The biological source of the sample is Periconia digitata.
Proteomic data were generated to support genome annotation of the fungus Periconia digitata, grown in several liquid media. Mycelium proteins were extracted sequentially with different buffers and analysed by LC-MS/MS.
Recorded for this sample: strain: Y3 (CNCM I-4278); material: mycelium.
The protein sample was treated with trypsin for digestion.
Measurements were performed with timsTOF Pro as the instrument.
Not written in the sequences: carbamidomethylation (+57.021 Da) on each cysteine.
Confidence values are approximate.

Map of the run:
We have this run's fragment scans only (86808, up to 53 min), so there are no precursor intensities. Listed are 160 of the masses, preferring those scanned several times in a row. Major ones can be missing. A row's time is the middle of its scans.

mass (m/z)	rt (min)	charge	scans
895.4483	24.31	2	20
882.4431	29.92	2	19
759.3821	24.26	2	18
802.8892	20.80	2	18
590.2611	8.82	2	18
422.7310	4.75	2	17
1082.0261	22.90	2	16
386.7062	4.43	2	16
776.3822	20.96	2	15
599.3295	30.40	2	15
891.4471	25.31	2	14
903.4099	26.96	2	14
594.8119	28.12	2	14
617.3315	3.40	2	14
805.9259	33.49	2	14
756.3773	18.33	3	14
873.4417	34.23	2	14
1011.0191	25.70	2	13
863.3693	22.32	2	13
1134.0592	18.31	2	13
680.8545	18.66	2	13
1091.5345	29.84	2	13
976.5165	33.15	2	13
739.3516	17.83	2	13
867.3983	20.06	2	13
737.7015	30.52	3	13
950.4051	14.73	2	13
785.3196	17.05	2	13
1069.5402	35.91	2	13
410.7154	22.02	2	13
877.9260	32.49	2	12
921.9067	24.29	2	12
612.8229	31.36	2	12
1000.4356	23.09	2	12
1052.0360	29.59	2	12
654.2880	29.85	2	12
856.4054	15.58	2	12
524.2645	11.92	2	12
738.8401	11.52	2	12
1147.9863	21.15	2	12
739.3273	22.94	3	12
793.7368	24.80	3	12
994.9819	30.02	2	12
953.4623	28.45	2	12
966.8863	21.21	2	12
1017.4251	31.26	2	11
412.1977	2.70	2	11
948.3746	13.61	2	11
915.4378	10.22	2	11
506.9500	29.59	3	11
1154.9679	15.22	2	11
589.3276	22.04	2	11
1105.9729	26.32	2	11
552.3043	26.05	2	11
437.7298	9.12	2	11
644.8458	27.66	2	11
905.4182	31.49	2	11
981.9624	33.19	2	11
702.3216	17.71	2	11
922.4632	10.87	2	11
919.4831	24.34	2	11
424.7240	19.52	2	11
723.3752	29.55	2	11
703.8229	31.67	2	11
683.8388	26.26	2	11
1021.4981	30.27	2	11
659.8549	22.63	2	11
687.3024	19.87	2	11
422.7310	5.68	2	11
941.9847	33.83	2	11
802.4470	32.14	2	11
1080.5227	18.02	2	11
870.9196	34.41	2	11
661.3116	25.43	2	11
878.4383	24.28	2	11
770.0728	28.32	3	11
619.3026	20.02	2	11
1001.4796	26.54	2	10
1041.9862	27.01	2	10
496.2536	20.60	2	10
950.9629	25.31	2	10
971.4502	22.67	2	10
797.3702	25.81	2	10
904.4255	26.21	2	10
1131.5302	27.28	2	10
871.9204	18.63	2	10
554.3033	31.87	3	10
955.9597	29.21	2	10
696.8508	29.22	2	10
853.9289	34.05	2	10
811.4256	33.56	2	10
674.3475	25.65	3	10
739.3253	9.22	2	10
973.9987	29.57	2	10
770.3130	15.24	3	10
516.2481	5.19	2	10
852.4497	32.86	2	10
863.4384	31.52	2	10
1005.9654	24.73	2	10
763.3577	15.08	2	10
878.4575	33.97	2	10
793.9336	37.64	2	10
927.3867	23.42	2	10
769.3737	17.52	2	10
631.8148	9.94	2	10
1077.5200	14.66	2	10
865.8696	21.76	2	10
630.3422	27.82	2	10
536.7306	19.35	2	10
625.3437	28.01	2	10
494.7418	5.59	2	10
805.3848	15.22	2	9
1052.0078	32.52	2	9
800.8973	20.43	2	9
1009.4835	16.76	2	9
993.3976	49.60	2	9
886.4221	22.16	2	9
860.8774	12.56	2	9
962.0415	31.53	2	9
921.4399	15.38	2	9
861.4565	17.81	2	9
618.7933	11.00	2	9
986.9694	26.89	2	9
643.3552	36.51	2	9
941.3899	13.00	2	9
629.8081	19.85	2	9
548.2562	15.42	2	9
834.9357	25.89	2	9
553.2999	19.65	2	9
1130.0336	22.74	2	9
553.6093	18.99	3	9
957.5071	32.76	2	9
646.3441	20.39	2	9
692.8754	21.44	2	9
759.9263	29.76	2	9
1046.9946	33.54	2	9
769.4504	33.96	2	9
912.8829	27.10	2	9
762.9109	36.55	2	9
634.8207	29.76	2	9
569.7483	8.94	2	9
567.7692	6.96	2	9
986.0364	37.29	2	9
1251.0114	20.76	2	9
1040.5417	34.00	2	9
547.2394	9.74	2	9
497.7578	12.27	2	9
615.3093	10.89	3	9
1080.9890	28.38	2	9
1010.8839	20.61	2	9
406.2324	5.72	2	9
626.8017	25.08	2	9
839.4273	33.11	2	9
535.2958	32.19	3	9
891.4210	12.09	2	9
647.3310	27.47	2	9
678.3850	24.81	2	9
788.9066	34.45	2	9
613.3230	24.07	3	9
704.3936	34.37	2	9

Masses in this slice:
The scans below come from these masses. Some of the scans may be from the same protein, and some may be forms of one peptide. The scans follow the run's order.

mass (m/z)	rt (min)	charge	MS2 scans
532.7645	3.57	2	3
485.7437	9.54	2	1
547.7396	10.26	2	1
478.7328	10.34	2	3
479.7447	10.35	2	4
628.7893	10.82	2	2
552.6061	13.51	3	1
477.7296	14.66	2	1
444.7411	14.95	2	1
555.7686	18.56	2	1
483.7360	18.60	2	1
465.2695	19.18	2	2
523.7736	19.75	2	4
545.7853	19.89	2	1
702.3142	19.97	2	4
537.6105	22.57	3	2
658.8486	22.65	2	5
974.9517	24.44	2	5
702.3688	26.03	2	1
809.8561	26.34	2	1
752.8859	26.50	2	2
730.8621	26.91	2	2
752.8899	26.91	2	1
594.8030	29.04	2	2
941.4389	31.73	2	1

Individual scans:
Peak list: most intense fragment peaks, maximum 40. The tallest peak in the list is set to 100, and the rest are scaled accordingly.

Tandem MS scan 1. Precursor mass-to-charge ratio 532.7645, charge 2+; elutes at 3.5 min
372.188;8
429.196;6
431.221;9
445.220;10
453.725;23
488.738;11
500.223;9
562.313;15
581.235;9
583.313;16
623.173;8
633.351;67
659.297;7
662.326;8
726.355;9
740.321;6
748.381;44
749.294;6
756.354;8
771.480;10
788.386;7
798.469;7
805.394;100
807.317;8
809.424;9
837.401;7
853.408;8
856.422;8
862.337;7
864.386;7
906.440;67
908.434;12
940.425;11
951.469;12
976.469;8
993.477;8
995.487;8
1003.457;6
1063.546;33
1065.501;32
Possible peptides:
1. ASTGDASQSLK - 0.99
From: Uncharacterized protein (PDIGIT_LOCUS4824, A0A9W4XNP3)
Labelled peaks: 445.22 [y9-17^2+], 453.73 [y9^2+], 562.31 [y5], 633.35 [y6], 748.38 [y7], 805.39 [y8], 906.44 [y9], 993.48 [y10]

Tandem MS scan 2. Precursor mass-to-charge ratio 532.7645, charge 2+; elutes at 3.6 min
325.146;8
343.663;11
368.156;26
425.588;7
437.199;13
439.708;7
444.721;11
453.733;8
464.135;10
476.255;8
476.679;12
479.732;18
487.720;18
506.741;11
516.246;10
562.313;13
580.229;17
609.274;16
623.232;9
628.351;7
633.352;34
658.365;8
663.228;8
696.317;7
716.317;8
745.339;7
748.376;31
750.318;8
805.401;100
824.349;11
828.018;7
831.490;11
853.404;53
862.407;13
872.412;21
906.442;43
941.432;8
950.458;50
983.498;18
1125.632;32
Same precursor as scan 1 and at about the same time. The peaks in common include scan 1's y5, y6, y7, y8, y9 and y9^2+.
Possible peptides:
1. ASTGDASQSLK - 0.99
From: Uncharacterized protein (PDIGIT_LOCUS4824, A0A9W4XNP3)
Labelled peaks: 444.72 [y9-18^2+], 453.73 [y9^2+], 562.31 [y5], 633.35 [y6], 748.38 [y7], 805.40 [y8], 906.44 [y9]

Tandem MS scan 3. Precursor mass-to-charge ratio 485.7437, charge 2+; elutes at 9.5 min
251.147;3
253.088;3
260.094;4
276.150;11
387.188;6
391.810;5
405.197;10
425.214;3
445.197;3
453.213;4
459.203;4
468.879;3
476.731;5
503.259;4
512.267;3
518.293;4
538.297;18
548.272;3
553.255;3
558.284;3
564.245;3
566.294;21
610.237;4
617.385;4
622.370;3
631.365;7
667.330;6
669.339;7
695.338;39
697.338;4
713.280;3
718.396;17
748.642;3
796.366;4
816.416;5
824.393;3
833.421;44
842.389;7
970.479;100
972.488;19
Possible peptides:
1. HDSLLEEK - 0.99
From: Uncharacterized protein (PDIGIT_LOCUS4824, A0A9W4XNP3)
Labelled peaks: 276.15 [y2], 387.19 [y3-18], 405.20 [y3], 425.21 [a4], 453.21 [b4], 476.73 [precursor-18^2+], 538.30 [a5], 548.27 [b5-18], 566.29 [b5], 631.37 [y5], 695.34 [b6], 718.40 [y6], 824.39 [b7], 833.42 [y7], 970.48 [precursor]

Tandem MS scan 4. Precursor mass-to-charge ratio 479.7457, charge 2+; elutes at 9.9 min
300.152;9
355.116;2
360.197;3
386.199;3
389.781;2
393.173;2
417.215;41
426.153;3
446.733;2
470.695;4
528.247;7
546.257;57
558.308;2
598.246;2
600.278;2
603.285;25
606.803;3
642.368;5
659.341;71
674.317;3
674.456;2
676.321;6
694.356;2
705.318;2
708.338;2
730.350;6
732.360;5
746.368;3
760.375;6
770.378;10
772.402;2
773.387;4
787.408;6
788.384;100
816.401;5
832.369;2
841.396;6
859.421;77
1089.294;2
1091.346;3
Possible peptides:
1. VAELEGANR - 0.99
From: Uncharacterized protein (PDIGIT_LOCUS4824, A0A9W4XNP3)
Labelled peaks: 300.15 [b3], 360.20 [y3], 417.22 [y4], 528.25 [y5-18], 546.26 [y5], 659.34 [y6], 770.38 [y7-18], 788.38 [y7], 859.42 [y8]

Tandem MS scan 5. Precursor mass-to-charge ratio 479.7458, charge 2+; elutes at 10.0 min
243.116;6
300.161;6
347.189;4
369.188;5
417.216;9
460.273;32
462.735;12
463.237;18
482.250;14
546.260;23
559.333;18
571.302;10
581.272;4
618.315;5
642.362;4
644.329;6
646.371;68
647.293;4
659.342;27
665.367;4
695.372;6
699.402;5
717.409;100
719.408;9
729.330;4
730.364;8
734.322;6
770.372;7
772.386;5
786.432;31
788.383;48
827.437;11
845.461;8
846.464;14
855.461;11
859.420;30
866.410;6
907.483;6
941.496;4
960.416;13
The same precursor as scan 4 and at about the same time. The peaks in common include that scan's y4, y5, y6, y7 and y8.
Possible peptides:
1. VAELEGANR - 0.99
From: Uncharacterized protein (PDIGIT_LOCUS4824, A0A9W4XNP3)
Labelled peaks: 417.22 [y4], 546.26 [y5], 659.34 [y6], 770.37 [y7-18], 788.38 [y7], 859.42 [y8]

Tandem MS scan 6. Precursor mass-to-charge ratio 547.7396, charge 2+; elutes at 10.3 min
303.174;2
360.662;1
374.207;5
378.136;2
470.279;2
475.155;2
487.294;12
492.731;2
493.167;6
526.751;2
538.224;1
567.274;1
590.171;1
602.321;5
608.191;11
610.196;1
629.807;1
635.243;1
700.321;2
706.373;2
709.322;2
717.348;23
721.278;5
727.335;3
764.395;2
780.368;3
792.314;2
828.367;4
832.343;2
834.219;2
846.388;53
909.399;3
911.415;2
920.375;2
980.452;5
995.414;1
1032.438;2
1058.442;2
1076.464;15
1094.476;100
Possible peptides:
1. (-17.03)-QHEDDLAQR - 0.99
From: Uncharacterized protein (PDIGIT_LOCUS4824, A0A9W4XNP3)
Labelled peaks: 303.17 [y2], 374.21 [y3], 378.14 [b3], 470.28 [y4-17], 475.16 [b4-18], 487.29 [y4], 493.17 [b4], 590.17 [b5-18], 602.32 [y5], 608.19 [b5], 700.32 [y6-17], 717.35 [y6], 721.28 [b6], 792.31 [b7], 828.37 [y7-18], 846.39 [y7], 920.38 [b8], 1094.48 [precursor]

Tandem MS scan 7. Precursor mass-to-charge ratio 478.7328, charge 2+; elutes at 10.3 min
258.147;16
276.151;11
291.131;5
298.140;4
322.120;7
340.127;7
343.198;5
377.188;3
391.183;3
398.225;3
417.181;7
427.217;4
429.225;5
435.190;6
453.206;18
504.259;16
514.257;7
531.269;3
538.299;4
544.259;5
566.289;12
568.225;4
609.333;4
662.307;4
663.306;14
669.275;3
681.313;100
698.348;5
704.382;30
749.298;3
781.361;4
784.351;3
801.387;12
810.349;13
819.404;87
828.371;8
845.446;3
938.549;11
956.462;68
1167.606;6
Possible peptides:
1. HDSLLDEK - 0.99
From: Uncharacterized protein (PDIGIT_LOCUS4824, A0A9W4XNP3)
Labelled peaks: 258.15 [y2-18], 276.15 [y2], 322.12 [b3-18], 340.13 [b3], 391.18 [y3], 435.19 [b4-18], 453.21 [b4], 504.26 [y4], 566.29 [b5], 663.31 [b6-18], 681.31 [b6], 704.38 [y6], 801.39 [y7-18], 810.35 [b7], 819.40 [y7], 956.46 [precursor]

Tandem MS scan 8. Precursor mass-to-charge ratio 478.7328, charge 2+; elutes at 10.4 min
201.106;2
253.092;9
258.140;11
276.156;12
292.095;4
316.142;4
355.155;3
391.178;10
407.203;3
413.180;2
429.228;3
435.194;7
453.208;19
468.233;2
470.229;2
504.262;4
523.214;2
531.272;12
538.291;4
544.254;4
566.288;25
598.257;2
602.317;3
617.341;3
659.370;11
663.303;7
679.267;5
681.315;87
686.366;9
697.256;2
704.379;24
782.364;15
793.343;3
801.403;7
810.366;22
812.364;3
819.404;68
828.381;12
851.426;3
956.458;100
The same precursor as scan 7 and at about the same time. Recurring here: that scan's b5, b6, b7, y2, y3, y4, y6 and y7.
Possible peptides:
1. HDSLLDEK - 0.99
From: Uncharacterized protein (PDIGIT_LOCUS4824, A0A9W4XNP3)
Labelled peaks: 253.09 [b2], 258.14 [y2-18], 276.16 [y2], 391.18 [y3], 429.23 [int. DSLL], 435.19 [b4-18], 453.21 [b4], 470.23 [precursor-17^2+], 504.26 [y4], 538.29 [a5], 566.29 [b5], 617.34 [y5], 663.30 [b6-18], 681.32 [b6], 686.37 [y6-18], 704.38 [y6], 782.36 [a7], 801.40 [y7-18], 810.37 [b7], 819.40 [y7], 956.46 [precursor]

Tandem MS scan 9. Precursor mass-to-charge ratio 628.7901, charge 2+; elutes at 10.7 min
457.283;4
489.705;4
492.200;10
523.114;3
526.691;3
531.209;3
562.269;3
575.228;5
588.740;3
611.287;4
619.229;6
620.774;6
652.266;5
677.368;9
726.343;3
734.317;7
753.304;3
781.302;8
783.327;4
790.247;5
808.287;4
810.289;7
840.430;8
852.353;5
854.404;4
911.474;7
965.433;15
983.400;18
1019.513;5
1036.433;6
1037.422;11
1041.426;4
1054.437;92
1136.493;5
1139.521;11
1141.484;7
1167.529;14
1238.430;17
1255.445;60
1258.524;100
Possible peptides:
1. TTAEQDHEAAIA - 0.99
From: Uncharacterized protein (PDIGIT_LOCUS4824, A0A9W4XNP3)
Labelled peaks: 492.20 [b9^2+], 726.34 [y7], 783.33 [b7], 854.40 [y8], 965.43 [y9-18], 983.40 [b9], 1036.43 [b10-18], 1037.42 [b10-17], 1054.44 [b10], 1167.53 [b11]

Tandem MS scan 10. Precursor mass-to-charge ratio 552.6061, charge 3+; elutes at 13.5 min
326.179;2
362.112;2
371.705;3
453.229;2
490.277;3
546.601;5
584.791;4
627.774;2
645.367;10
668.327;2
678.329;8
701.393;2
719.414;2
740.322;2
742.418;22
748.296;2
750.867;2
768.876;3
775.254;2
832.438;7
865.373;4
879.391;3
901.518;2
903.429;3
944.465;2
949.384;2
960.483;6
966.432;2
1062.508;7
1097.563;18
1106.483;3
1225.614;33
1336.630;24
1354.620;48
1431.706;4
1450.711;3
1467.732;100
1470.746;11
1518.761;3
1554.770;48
Possible peptides:
1. TSLEGAHQNEVETLK - 0.99
From: Uncharacterized protein (PDIGIT_LOCUS4824, A0A9W4XNP3)
Labelled peaks: 546.60 [precursor-18^3+], 584.79 [y10^2+], 678.33 [b7-18], 768.88 [y14-18^2+], 832.44 [y7], 960.48 [y8], 1097.56 [y9], 1225.61 [y11], 1336.63 [y12-18], 1450.71 [y13-17], 1467.73 [y13], 1554.77 [y14]

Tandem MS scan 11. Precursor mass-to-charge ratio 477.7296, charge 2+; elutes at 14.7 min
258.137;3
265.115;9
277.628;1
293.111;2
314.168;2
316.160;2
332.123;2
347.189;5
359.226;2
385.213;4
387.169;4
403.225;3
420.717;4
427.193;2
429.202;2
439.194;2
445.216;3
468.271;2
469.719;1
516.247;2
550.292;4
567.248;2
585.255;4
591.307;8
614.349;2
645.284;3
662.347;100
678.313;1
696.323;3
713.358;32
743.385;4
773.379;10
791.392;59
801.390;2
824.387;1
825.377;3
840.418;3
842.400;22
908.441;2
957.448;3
Possible peptides:
1. YEALMAEK - 0.95
From: Uncharacterized protein (PDIGIT_LOCUS4824, A0A9W4XNP3)
Labelled peaks: 265.12 [a2], 293.11 [b2], 314.17 [int. EAL], 332.12 [int. MAE], 347.19 [y3], 591.31 [y5], 662.35 [y6], 773.38 [y7-18], 791.39 [y7]

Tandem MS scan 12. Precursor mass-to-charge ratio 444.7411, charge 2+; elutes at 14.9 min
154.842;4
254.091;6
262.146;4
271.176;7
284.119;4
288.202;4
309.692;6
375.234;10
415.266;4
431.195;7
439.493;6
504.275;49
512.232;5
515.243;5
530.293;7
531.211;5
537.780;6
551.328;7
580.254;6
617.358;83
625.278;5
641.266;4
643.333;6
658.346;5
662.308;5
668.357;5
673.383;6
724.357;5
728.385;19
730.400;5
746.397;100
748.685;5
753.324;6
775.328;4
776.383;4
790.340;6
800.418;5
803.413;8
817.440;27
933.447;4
Possible peptides:
1. AAELESLR - 0.99
From: Uncharacterized protein (PDIGIT_LOCUS4824, A0A9W4XNP3)
Labelled peaks: 271.18 [y2-17], 288.20 [y2], 375.23 [y3], 504.28 [y4], 617.36 [y5], 728.39 [y6-18], 746.40 [y6], 800.42 [y7-17], 817.44 [y7]

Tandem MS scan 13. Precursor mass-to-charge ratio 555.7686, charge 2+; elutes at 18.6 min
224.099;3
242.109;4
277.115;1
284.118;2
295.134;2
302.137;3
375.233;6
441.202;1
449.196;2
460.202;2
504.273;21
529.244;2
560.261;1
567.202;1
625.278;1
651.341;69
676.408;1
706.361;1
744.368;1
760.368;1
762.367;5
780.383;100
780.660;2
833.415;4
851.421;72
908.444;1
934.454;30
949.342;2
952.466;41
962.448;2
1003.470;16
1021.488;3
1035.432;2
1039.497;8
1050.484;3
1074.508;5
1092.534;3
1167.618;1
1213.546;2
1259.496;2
Possible peptides:
1. ASTAEFESLR - 0.99
From: Uncharacterized protein (PDIGIT_LOCUS4824, A0A9W4XNP3)
Labelled peaks: 242.11 [b3-18], 277.12 [int. EF], 375.23 [y3], 449.20 [int. TAEF], 460.20 [b5], 504.27 [y4], 651.34 [y5], 762.37 [y6-18], 780.38 [y6], 833.42 [y7-18], 851.42 [y7], 934.45 [y8-18], 952.47 [y8], 1021.49 [y9-18], 1039.50 [y9]

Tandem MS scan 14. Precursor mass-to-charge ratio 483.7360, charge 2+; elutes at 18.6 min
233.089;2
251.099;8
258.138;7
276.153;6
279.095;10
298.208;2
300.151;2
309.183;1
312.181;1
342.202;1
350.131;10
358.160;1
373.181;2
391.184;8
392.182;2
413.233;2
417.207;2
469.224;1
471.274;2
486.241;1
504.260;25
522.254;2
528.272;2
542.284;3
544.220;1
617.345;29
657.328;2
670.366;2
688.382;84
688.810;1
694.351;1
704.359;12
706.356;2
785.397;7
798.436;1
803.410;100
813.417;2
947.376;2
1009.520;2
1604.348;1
Possible peptides:
1. YDALLDEK - 0.99
From: Uncharacterized protein (PDIGIT_LOCUS4824, A0A9W4XNP3)
Labelled peaks: 251.10 [a2], 276.15 [y2], 279.10 [b2], 298.21 [int. ALL], 300.15 [int. DAL], 342.20 [int. LLD], 350.13 [b3], 358.16 [int. LDE], 391.18 [y3], 413.23 [int. DALL], 504.26 [y4], 617.35 [y5], 670.37 [y6-18], 688.38 [y6], 785.40 [y7-18], 803.41 [y7]

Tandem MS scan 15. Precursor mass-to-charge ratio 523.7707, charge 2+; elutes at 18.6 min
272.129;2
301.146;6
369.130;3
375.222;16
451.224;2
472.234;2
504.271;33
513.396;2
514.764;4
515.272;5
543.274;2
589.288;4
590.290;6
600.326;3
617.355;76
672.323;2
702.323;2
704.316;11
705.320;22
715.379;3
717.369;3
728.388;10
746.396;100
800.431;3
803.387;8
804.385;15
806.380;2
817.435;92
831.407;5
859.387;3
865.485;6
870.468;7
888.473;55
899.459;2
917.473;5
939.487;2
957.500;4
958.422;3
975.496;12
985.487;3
Compared with scan 12, the neutral mass is about 158.06 Da heavier. Recurring here: that scan's y4, y5, y6 and y7.
Possible peptides:
1. ASAAELESLR - 0.99
From: Uncharacterized protein (PDIGIT_LOCUS4824, A0A9W4XNP3)
Labelled peaks: 301.15 [b4], 504.27 [y4], 514.76 [precursor-18^2+], 515.27 [precursor-17^2+], 543.27 [b6], 600.33 [y5-17], 617.36 [y5], 672.32 [b7], 728.39 [y6-18], 746.40 [y6], 817.44 [y7], 870.47 [y8-18], 888.47 [y8], 957.50 [y9-18], 975.50 [y9]

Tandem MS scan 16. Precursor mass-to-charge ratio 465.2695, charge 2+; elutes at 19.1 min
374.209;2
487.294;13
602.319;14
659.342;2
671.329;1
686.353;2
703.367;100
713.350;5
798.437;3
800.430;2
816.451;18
Possible peptides:
1. LITDLQAR - 0.99
From: Uncharacterized protein (PDIGIT_LOCUS4824, A0A9W4XNP3)
Labelled peaks: 374.21 [y3], 487.29 [y4], 602.32 [y5], 703.37 [y6], 798.44 [y7-18], 816.45 [y7]

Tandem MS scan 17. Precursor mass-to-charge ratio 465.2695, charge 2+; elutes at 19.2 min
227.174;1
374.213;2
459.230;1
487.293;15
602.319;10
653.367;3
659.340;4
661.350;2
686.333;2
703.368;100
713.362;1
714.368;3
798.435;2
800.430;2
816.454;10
Same precursor as scan 16 and at about the same time. Shared peaks include scan 16's y3, y4, y5, y6 and y7.
Possible peptides:
1. LITDLQAR - 0.99
From: Uncharacterized protein (PDIGIT_LOCUS4824, A0A9W4XNP3)
Labelled peaks: 227.17 [b2], 374.21 [y3], 487.29 [y4], 602.32 [y5], 686.33 [y6-17], 703.37 [y6], 798.44 [y7-18], 816.45 [y7]

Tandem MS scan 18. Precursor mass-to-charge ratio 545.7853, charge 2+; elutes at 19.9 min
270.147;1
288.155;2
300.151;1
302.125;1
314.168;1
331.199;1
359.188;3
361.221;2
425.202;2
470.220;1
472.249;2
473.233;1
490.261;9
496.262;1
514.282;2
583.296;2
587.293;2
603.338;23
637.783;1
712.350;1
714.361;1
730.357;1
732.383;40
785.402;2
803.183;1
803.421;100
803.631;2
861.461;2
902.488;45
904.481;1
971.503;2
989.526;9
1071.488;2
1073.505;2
Possible peptides:
1. TSVAELESVR - 0.99
From: Uncharacterized protein (PDIGIT_LOCUS4824, A0A9W4XNP3)
Labelled peaks: 270.15 [b3-18], 288.16 [b3], 300.15 [int. VAE], 314.17 [int. AEL], 359.19 [b4], 361.22 [y3], 470.22 [b5-18], 472.25 [y4-18], 473.23 [y4-17], 490.26 [y4], 583.30 [b6-18], 603.34 [y5], 712.35 [b7-18], 714.36 [y6-18], 730.36 [b7], 732.38 [y6], 785.40 [y7-18], 803.42 [y7], 902.49 [y8], 971.50 [y9-18], 989.53 [y9]

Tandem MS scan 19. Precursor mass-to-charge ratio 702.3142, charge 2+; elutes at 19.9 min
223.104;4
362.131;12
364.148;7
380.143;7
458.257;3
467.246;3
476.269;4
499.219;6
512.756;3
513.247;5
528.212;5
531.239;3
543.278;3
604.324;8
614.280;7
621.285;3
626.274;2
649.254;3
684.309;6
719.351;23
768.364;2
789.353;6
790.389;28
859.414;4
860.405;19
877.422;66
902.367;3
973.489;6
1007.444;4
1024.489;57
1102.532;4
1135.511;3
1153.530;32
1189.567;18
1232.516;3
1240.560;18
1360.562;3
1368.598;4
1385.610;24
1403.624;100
Possible peptides:
1. YSEFSADQELSK - 0.99
From: Uncharacterized protein (PDIGIT_LOCUS4824, A0A9W4XNP3)
Labelled peaks: 223.10 [a2], 362.13 [b3-18], 364.15 [int. SEF], 380.14 [b3], 458.26 [y4-18], 476.27 [y4], 604.32 [y5], 719.35 [y6], 790.39 [y7], 859.41 [y8-18], 877.42 [y8], 1024.49 [y9], 1135.51 [y10-18], 1153.53 [y10], 1240.56 [y11], 1403.62 [precursor]

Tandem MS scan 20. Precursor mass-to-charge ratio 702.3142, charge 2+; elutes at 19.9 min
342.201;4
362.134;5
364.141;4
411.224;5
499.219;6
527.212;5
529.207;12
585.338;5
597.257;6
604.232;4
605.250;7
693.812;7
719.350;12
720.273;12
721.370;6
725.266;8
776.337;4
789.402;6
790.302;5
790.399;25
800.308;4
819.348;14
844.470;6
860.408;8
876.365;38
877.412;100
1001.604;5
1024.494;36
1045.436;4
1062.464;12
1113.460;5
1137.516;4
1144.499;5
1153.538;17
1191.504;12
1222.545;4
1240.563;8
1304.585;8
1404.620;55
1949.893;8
The same precursor as scan 19 and at about the same time. The peaks in common include scan 19's y6, y7, y8, y9, y10 and y11.
Possible peptides:
1. YSEFSADQELSK - 0.99
From: Uncharacterized protein (PDIGIT_LOCUS4824, A0A9W4XNP3)
Labelled peaks: 362.13 [b3-18], 499.22 [a4], 527.21 [b4], 693.81 [precursor-17^2+], 719.35 [y6], 790.40 [y7], 800.31 [b7], 860.41 [y8-17], 877.41 [y8], 1024.49 [y9], 1153.54 [y10], 1222.55 [y11-18], 1240.56 [y11]

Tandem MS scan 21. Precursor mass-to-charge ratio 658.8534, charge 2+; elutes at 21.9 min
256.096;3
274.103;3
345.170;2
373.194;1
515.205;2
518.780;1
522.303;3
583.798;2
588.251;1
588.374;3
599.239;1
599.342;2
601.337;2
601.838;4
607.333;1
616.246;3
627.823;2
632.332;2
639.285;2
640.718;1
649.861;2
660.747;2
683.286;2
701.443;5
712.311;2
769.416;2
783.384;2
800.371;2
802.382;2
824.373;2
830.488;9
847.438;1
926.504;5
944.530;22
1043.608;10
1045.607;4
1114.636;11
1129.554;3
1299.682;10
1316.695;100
Possible peptides:
1. DSAVNELAELKK - 0.99
From: Uncharacterized protein (PDIGIT_LOCUS4824, A0A9W4XNP3)
Labelled peaks: 274.10 [b3], 522.30 [y9^2+], 588.37 [y5], 601.34 [y11^2+], 616.25 [b6], 701.44 [y6], 712.31 [b7-17], 800.37 [b8], 830.49 [y7], 944.53 [y8], 1043.61 [y9], 1114.64 [y10], 1316.70 [precursor]

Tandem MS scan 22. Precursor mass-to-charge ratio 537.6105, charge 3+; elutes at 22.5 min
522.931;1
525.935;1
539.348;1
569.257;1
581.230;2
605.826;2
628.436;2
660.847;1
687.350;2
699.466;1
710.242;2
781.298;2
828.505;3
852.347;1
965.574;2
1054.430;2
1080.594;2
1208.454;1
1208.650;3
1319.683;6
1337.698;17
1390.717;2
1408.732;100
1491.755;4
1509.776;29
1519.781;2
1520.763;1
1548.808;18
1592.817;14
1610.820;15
Compared with scan 9, the neutral mass is about 354.24 Da heavier. Shared peaks include that scan's b10. Moved by the same mass: that scan's y7 to 1080.59 (y10 here), y8 to 1208.65 (y11 here).
Possible peptides:
1. TTAEQDHEAAIALLK - 0.99
From: Uncharacterized protein (PDIGIT_LOCUS4824, A0A9W4XNP3)
Labelled peaks: 628.44 [y6], 660.85 [y12-17^2+], 699.47 [y7], 828.51 [y8], 965.57 [y9], 1054.43 [b10], 1080.59 [y10], 1208.65 [y11], 1319.68 [y12-18], 1337.70 [y12], 1390.72 [y13-18], 1408.73 [y13], 1491.76 [y14-18], 1509.78 [y14], 1610.82 [precursor]

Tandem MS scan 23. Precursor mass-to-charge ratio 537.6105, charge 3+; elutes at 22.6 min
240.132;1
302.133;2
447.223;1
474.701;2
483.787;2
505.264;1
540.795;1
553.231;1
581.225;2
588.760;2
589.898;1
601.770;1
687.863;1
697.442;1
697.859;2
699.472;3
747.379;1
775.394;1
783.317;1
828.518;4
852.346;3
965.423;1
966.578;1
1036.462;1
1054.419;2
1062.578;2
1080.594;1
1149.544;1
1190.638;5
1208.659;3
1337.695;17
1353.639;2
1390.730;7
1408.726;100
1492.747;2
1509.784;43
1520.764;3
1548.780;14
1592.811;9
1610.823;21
The same precursor as scan 22 and at about the same time. Recurring here: that scan's b10, y7, y8, y10, y11, y12, y13 and y14.
Possible peptides:
1. TTAEQDHEAAIALLK - 0.99
From: Uncharacterized protein (PDIGIT_LOCUS4824, A0A9W4XNP3)
Labelled peaks: 302.13 [int. TAE], 540.80 [y10^2+], 699.47 [y7], 783.32 [b7], 828.52 [y8], 1054.42 [b10], 1062.58 [y10-18], 1080.59 [y10], 1190.64 [y11-18], 1208.66 [y11], 1337.70 [y12], 1390.73 [y13-18], 1408.73 [y13], 1492.75 [y14-17], 1509.78 [y14], 1610.82 [precursor]

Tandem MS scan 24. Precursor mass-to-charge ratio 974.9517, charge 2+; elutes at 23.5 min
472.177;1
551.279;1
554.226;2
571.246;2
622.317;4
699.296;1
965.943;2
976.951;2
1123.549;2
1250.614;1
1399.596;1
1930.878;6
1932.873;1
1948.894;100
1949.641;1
Possible peptides:
1. NNGDAVQQGQDSIAAMTTK - 0.90
From: Uncharacterized protein (PDIGIT_LOCUS4824, A0A9W4XNP3)
Labelled peaks: 472.18 [b5], 551.28 [y5], 554.23 [b6-17], 571.25 [b6], 622.32 [y6], 699.30 [b7], 965.94 [precursor-18^2+], 1250.61 [y12], 1948.89 [precursor]

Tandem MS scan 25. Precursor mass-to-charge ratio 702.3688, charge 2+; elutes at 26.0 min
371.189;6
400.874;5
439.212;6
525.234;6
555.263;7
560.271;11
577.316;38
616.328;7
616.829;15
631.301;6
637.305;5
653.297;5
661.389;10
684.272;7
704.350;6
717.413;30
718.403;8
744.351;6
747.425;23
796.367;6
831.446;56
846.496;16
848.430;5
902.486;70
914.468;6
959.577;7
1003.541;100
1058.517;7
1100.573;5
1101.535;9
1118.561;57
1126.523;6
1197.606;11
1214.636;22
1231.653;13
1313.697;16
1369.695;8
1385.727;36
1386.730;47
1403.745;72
Possible peptides:
1. ATLDTANGELASLK - 0.99
From: Uncharacterized protein (PDIGIT_LOCUS4824, A0A9W4XNP3)
Labelled peaks: 371.19 [int. GELA], 616.33 [y12^2+], 717.41 [y7], 744.35 [b8], 831.45 [y8], 902.49 [y9], 1003.54 [y10], 1101.54 [y11-17], 1118.56 [y11], 1126.52 [b12-18], 1214.64 [y12-17], 1231.65 [y12]

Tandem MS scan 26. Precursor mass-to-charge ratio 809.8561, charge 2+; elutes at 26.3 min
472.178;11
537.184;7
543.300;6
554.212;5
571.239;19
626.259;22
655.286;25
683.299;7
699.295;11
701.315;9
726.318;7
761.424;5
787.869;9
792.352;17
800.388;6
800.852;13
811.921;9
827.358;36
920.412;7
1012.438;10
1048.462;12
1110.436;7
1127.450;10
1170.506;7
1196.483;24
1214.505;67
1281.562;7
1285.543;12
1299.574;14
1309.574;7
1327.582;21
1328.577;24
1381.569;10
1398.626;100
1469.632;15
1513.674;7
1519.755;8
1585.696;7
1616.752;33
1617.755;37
Against scan 24, this peptide measures about 330.19 Da lighter. The peaks in common include scan 24's b5, b6 and b7. Shifted by that mass: that scan's y12 to 920.41 (y9 here).
Possible peptides:
1. NNGDAVQQGQDSIAAM - 0.99
From: Uncharacterized protein (PDIGIT_LOCUS4824, A0A9W4XNP3)
Labelled peaks: 472.18 [b5], 554.21 [b6-17], 571.24 [b6], 699.30 [b7], 792.35 [y8], 800.85 [precursor-18^2+], 827.36 [b8], 920.41 [y9], 1012.44 [b10], 1048.46 [y10], 1110.44 [b11-17], 1127.45 [b11], 1196.48 [b12-18], 1214.51 [b12], 1309.57 [b13-18], 1327.58 [b13], 1328.58 [b13 13C], 1381.57 [b14-17], 1398.63 [b14], 1469.63 [b15]

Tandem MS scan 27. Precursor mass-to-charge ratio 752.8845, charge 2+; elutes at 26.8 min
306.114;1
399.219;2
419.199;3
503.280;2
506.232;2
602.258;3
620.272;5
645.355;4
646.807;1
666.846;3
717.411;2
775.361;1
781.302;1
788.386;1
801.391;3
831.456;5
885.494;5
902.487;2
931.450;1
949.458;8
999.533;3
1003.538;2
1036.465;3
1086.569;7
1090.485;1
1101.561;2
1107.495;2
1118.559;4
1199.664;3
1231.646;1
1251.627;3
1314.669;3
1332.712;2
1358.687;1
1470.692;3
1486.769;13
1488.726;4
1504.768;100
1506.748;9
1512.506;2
Compared with scan 25, this peptide measures about 101.03 Da heavier. Recurring here: scan 25's y7, y8, y9, y10, y11 and y12. Moved by the same mass, divided by the ion's charge: scan 25's y12^2+ to 666.85 (y13^2+ here).
Possible peptides:
1. TATLDTANGELASLK - 0.90
From: Uncharacterized protein (PDIGIT_LOCUS4824, A0A9W4XNP3)
Labelled peaks: 666.85 [y13^2+], 717.41 [y7], 788.39 [b8], 831.46 [y8], 902.49 [y9], 1003.54 [y10], 1101.56 [y11-17], 1118.56 [y11], 1231.65 [y12], 1314.67 [y13-18], 1332.71 [y13], 1358.69 [b14]

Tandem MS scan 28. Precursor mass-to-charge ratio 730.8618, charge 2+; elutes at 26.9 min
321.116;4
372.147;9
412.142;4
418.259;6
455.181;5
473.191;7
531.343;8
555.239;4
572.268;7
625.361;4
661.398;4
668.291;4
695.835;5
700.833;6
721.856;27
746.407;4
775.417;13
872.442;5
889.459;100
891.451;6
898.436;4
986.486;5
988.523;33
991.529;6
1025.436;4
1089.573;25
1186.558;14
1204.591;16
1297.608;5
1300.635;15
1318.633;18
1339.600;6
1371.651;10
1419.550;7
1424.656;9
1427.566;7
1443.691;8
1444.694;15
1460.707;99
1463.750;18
Possible peptides:
1. AANDTVNDELSALK - 0.99
From: Uncharacterized protein (PDIGIT_LOCUS4824, A0A9W4XNP3)
Labelled peaks: 372.15 [b4], 418.26 [y4], 455.18 [b5-18], 473.19 [b5], 531.34 [y5], 555.24 [b6-17], 572.27 [b6], 668.29 [b7-18], 721.86 [precursor-18^2+], 775.42 [y7], 872.44 [y8-17], 889.46 [y8], 988.52 [y9], 1025.44 [b10-18], 1089.57 [y10], 1186.56 [y11-18], 1204.59 [y11], 1297.61 [b13-17], 1300.64 [y12-18], 1318.63 [y12], 1371.65 [y13-18], 1460.71 [precursor]

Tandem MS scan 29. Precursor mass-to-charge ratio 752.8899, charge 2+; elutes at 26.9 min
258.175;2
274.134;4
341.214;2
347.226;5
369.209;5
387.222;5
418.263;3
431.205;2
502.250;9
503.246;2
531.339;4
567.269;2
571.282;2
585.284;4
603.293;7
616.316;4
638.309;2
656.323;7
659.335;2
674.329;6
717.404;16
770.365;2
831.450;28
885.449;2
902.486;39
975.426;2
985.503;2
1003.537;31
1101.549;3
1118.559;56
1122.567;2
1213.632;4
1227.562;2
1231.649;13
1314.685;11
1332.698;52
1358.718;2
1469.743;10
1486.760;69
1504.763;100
The same precursor as scan 27 and at about the same time. The peaks in common include that scan's y7, y8, y9, y10, y11, y12 and y13.
Possible peptides:
1. TATLDTANGELASLK - 0.99
From: Uncharacterized protein (PDIGIT_LOCUS4824, A0A9W4XNP3)
Labelled peaks: 274.13 [b3], 347.23 [y3], 369.21 [b4-18], 387.22 [b4], 418.26 [y4], 502.25 [b5], 585.28 [b6-18], 603.29 [b6], 656.32 [b7-18], 674.33 [b7], 717.40 [y7], 770.37 [b8-18], 831.45 [y8], 902.49 [y9], 1003.54 [y10], 1118.56 [y11], 1213.63 [y12-18], 1231.65 [y12], 1314.69 [y13-18], 1332.70 [y13], 1504.76 [precursor]

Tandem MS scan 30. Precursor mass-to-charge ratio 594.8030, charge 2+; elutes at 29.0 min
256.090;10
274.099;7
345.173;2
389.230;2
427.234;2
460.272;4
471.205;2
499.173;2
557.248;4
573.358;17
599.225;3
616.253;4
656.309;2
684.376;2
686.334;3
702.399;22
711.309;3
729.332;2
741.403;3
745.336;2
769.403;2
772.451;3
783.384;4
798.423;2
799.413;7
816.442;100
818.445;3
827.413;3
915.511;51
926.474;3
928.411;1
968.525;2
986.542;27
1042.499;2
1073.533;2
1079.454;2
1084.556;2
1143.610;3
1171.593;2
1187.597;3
Compared with scan 21, this peptide measures about 128.10 Da lighter. Recurring here: scan 21's b3 and b6. Shifted by that mass: that scan's y5 to 460.27 (y4 here), y7 to 702.40 (y6 here), y8 to 816.44 (y7 here), y9 to 915.51 (y8 here), y10 to 986.54 (y9 here).
Possible peptides:
1. DSAVNELAELK - 0.99
From: Uncharacterized protein (PDIGIT_LOCUS4824, A0A9W4XNP3)
Labelled peaks: 256.09 [b3-18], 274.10 [b3], 460.27 [y4], 573.36 [y5], 599.23 [b6-17], 616.25 [b6], 702.40 [y6], 729.33 [b7], 798.42 [y7-18], 799.41 [y7-17], 816.44 [y7], 915.51 [y8], 968.53 [y9-18], 986.54 [y9], 1042.50 [b10]

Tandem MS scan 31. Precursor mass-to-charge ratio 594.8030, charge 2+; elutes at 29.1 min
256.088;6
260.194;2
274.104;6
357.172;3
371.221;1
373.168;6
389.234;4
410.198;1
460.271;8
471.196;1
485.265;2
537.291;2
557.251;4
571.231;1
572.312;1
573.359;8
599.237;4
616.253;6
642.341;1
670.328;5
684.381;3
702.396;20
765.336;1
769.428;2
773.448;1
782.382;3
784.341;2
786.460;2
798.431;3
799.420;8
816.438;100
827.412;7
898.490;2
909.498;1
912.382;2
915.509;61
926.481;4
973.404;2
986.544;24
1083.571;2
Same precursor as scan 30 and at about the same time. Shared peaks include that scan's b3, b6, y4, y5, y6, y7, y8 and y9.
Possible peptides:
1. DSAVNELAELK - 0.99
From: Uncharacterized protein (PDIGIT_LOCUS4824, A0A9W4XNP3)
Labelled peaks: 256.09 [b3-18], 260.19 [y2], 274.10 [b3], 357.17 [int. NEL], 371.22 [y3-18], 373.17 [b4], 389.23 [y3], 460.27 [y4], 485.27 [y9-17^2+], 537.29 [y10^2+], 573.36 [y5], 616.25 [b6], 684.38 [y6-18], 702.40 [y6], 798.43 [y7-18], 799.42 [y7-17], 816.44 [y7], 898.49 [y8-17], 912.38 [b9-17], 915.51 [y8], 986.54 [y9]

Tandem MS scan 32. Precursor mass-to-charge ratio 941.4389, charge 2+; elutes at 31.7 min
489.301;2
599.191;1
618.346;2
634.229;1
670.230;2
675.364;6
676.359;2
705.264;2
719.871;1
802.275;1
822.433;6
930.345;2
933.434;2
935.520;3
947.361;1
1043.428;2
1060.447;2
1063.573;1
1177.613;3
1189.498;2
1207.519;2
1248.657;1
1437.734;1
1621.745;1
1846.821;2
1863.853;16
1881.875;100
Possible peptides:
1. QDSDSTANQLFGELQTK - 0.99
From: Uncharacterized protein (PDIGIT_LOCUS4824, A0A9W4XNP3)
Labelled peaks: 489.30 [y4], 618.35 [y5], 634.23 [b6], 675.36 [y6], 705.26 [b7], 802.28 [b8-17], 822.43 [y7], 930.35 [b9-17], 935.52 [y8], 947.36 [b9], 1043.43 [b10-17], 1060.45 [b10], 1063.57 [y9], 1177.61 [y10], 1189.50 [b11-18], 1207.52 [b11], 1248.66 [y11], 1621.75 [y15-17], 1881.88 [precursor]

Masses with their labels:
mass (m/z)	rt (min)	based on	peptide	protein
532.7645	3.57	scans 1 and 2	ASTGDASQSLK	Uncharacterized protein (A0A9W4XNP3)
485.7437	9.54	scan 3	HDSLLEEK	Uncharacterized protein (A0A9W4XNP3)
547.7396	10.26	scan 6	(-17.03)-QHEDDLAQR	Uncharacterized protein (A0A9W4XNP3)
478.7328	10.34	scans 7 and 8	HDSLLDEK	Uncharacterized protein (A0A9W4XNP3)
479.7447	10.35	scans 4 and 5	VAELEGANR	Uncharacterized protein (A0A9W4XNP3)
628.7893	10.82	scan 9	TTAEQDHEAAIA	Uncharacterized protein (A0A9W4XNP3)
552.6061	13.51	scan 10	TSLEGAHQNEVETLK	Uncharacterized protein (A0A9W4XNP3)
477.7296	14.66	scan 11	YEALMAEK	Uncharacterized protein (A0A9W4XNP3)
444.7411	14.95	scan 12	AAELESLR	Uncharacterized protein (A0A9W4XNP3)
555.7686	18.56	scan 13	ASTAEFESLR	Uncharacterized protein (A0A9W4XNP3)
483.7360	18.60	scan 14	YDALLDEK	Uncharacterized protein (A0A9W4XNP3)
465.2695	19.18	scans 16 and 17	LITDLQAR	Uncharacterized protein (A0A9W4XNP3)
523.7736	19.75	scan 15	ASAAELESLR	Uncharacterized protein (A0A9W4XNP3)
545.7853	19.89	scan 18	TSVAELESVR	Uncharacterized protein (A0A9W4XNP3)
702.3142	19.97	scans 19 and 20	YSEFSADQELSK	Uncharacterized protein (A0A9W4XNP3)
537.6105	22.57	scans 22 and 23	TTAEQDHEAAIALLK	Uncharacterized protein (A0A9W4XNP3)
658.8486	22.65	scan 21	DSAVNELAELKK	Uncharacterized protein (A0A9W4XNP3)
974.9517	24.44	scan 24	NNGDAVQQGQDSIAAMTTK	Uncharacterized protein (A0A9W4XNP3)
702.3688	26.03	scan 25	ATLDTANGELASLK	Uncharacterized protein (A0A9W4XNP3)
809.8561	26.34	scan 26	NNGDAVQQGQDSIAAM	Uncharacterized protein (A0A9W4XNP3)
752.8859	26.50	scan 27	TATLDTANGELASLK	Uncharacterized protein (A0A9W4XNP3)
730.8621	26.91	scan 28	AANDTVNDELSALK	Uncharacterized protein (A0A9W4XNP3)
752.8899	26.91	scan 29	TATLDTANGELASLK	Uncharacterized protein (A0A9W4XNP3)
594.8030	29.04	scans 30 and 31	DSAVNELAELK	Uncharacterized protein (A0A9W4XNP3)
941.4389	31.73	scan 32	QDSDSTANQLFGELQTK	Uncharacterized protein (A0A9W4XNP3)

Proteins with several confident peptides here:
- Scans 1, 2, 3, 4, 5, 6, 7, 8, 9, 10, 11, 12, 13, 14, 15, 16, 17, 18, 19, 20, 21, 22, 23, 24, 25, 26, 27, 28, 29, 30, 31 and 32: 24 peptides of Uncharacterized protein (PDIGIT_LOCUS4824, A0A9W4XNP3). These scans cover residues 1053-1076, 1098-1107, 1114-1138, 1169-1186, 1193-1203, 1257-1272, 1293-1300, 1316-1355, 1365-1376 and 1420-1473 of its 1828 residues.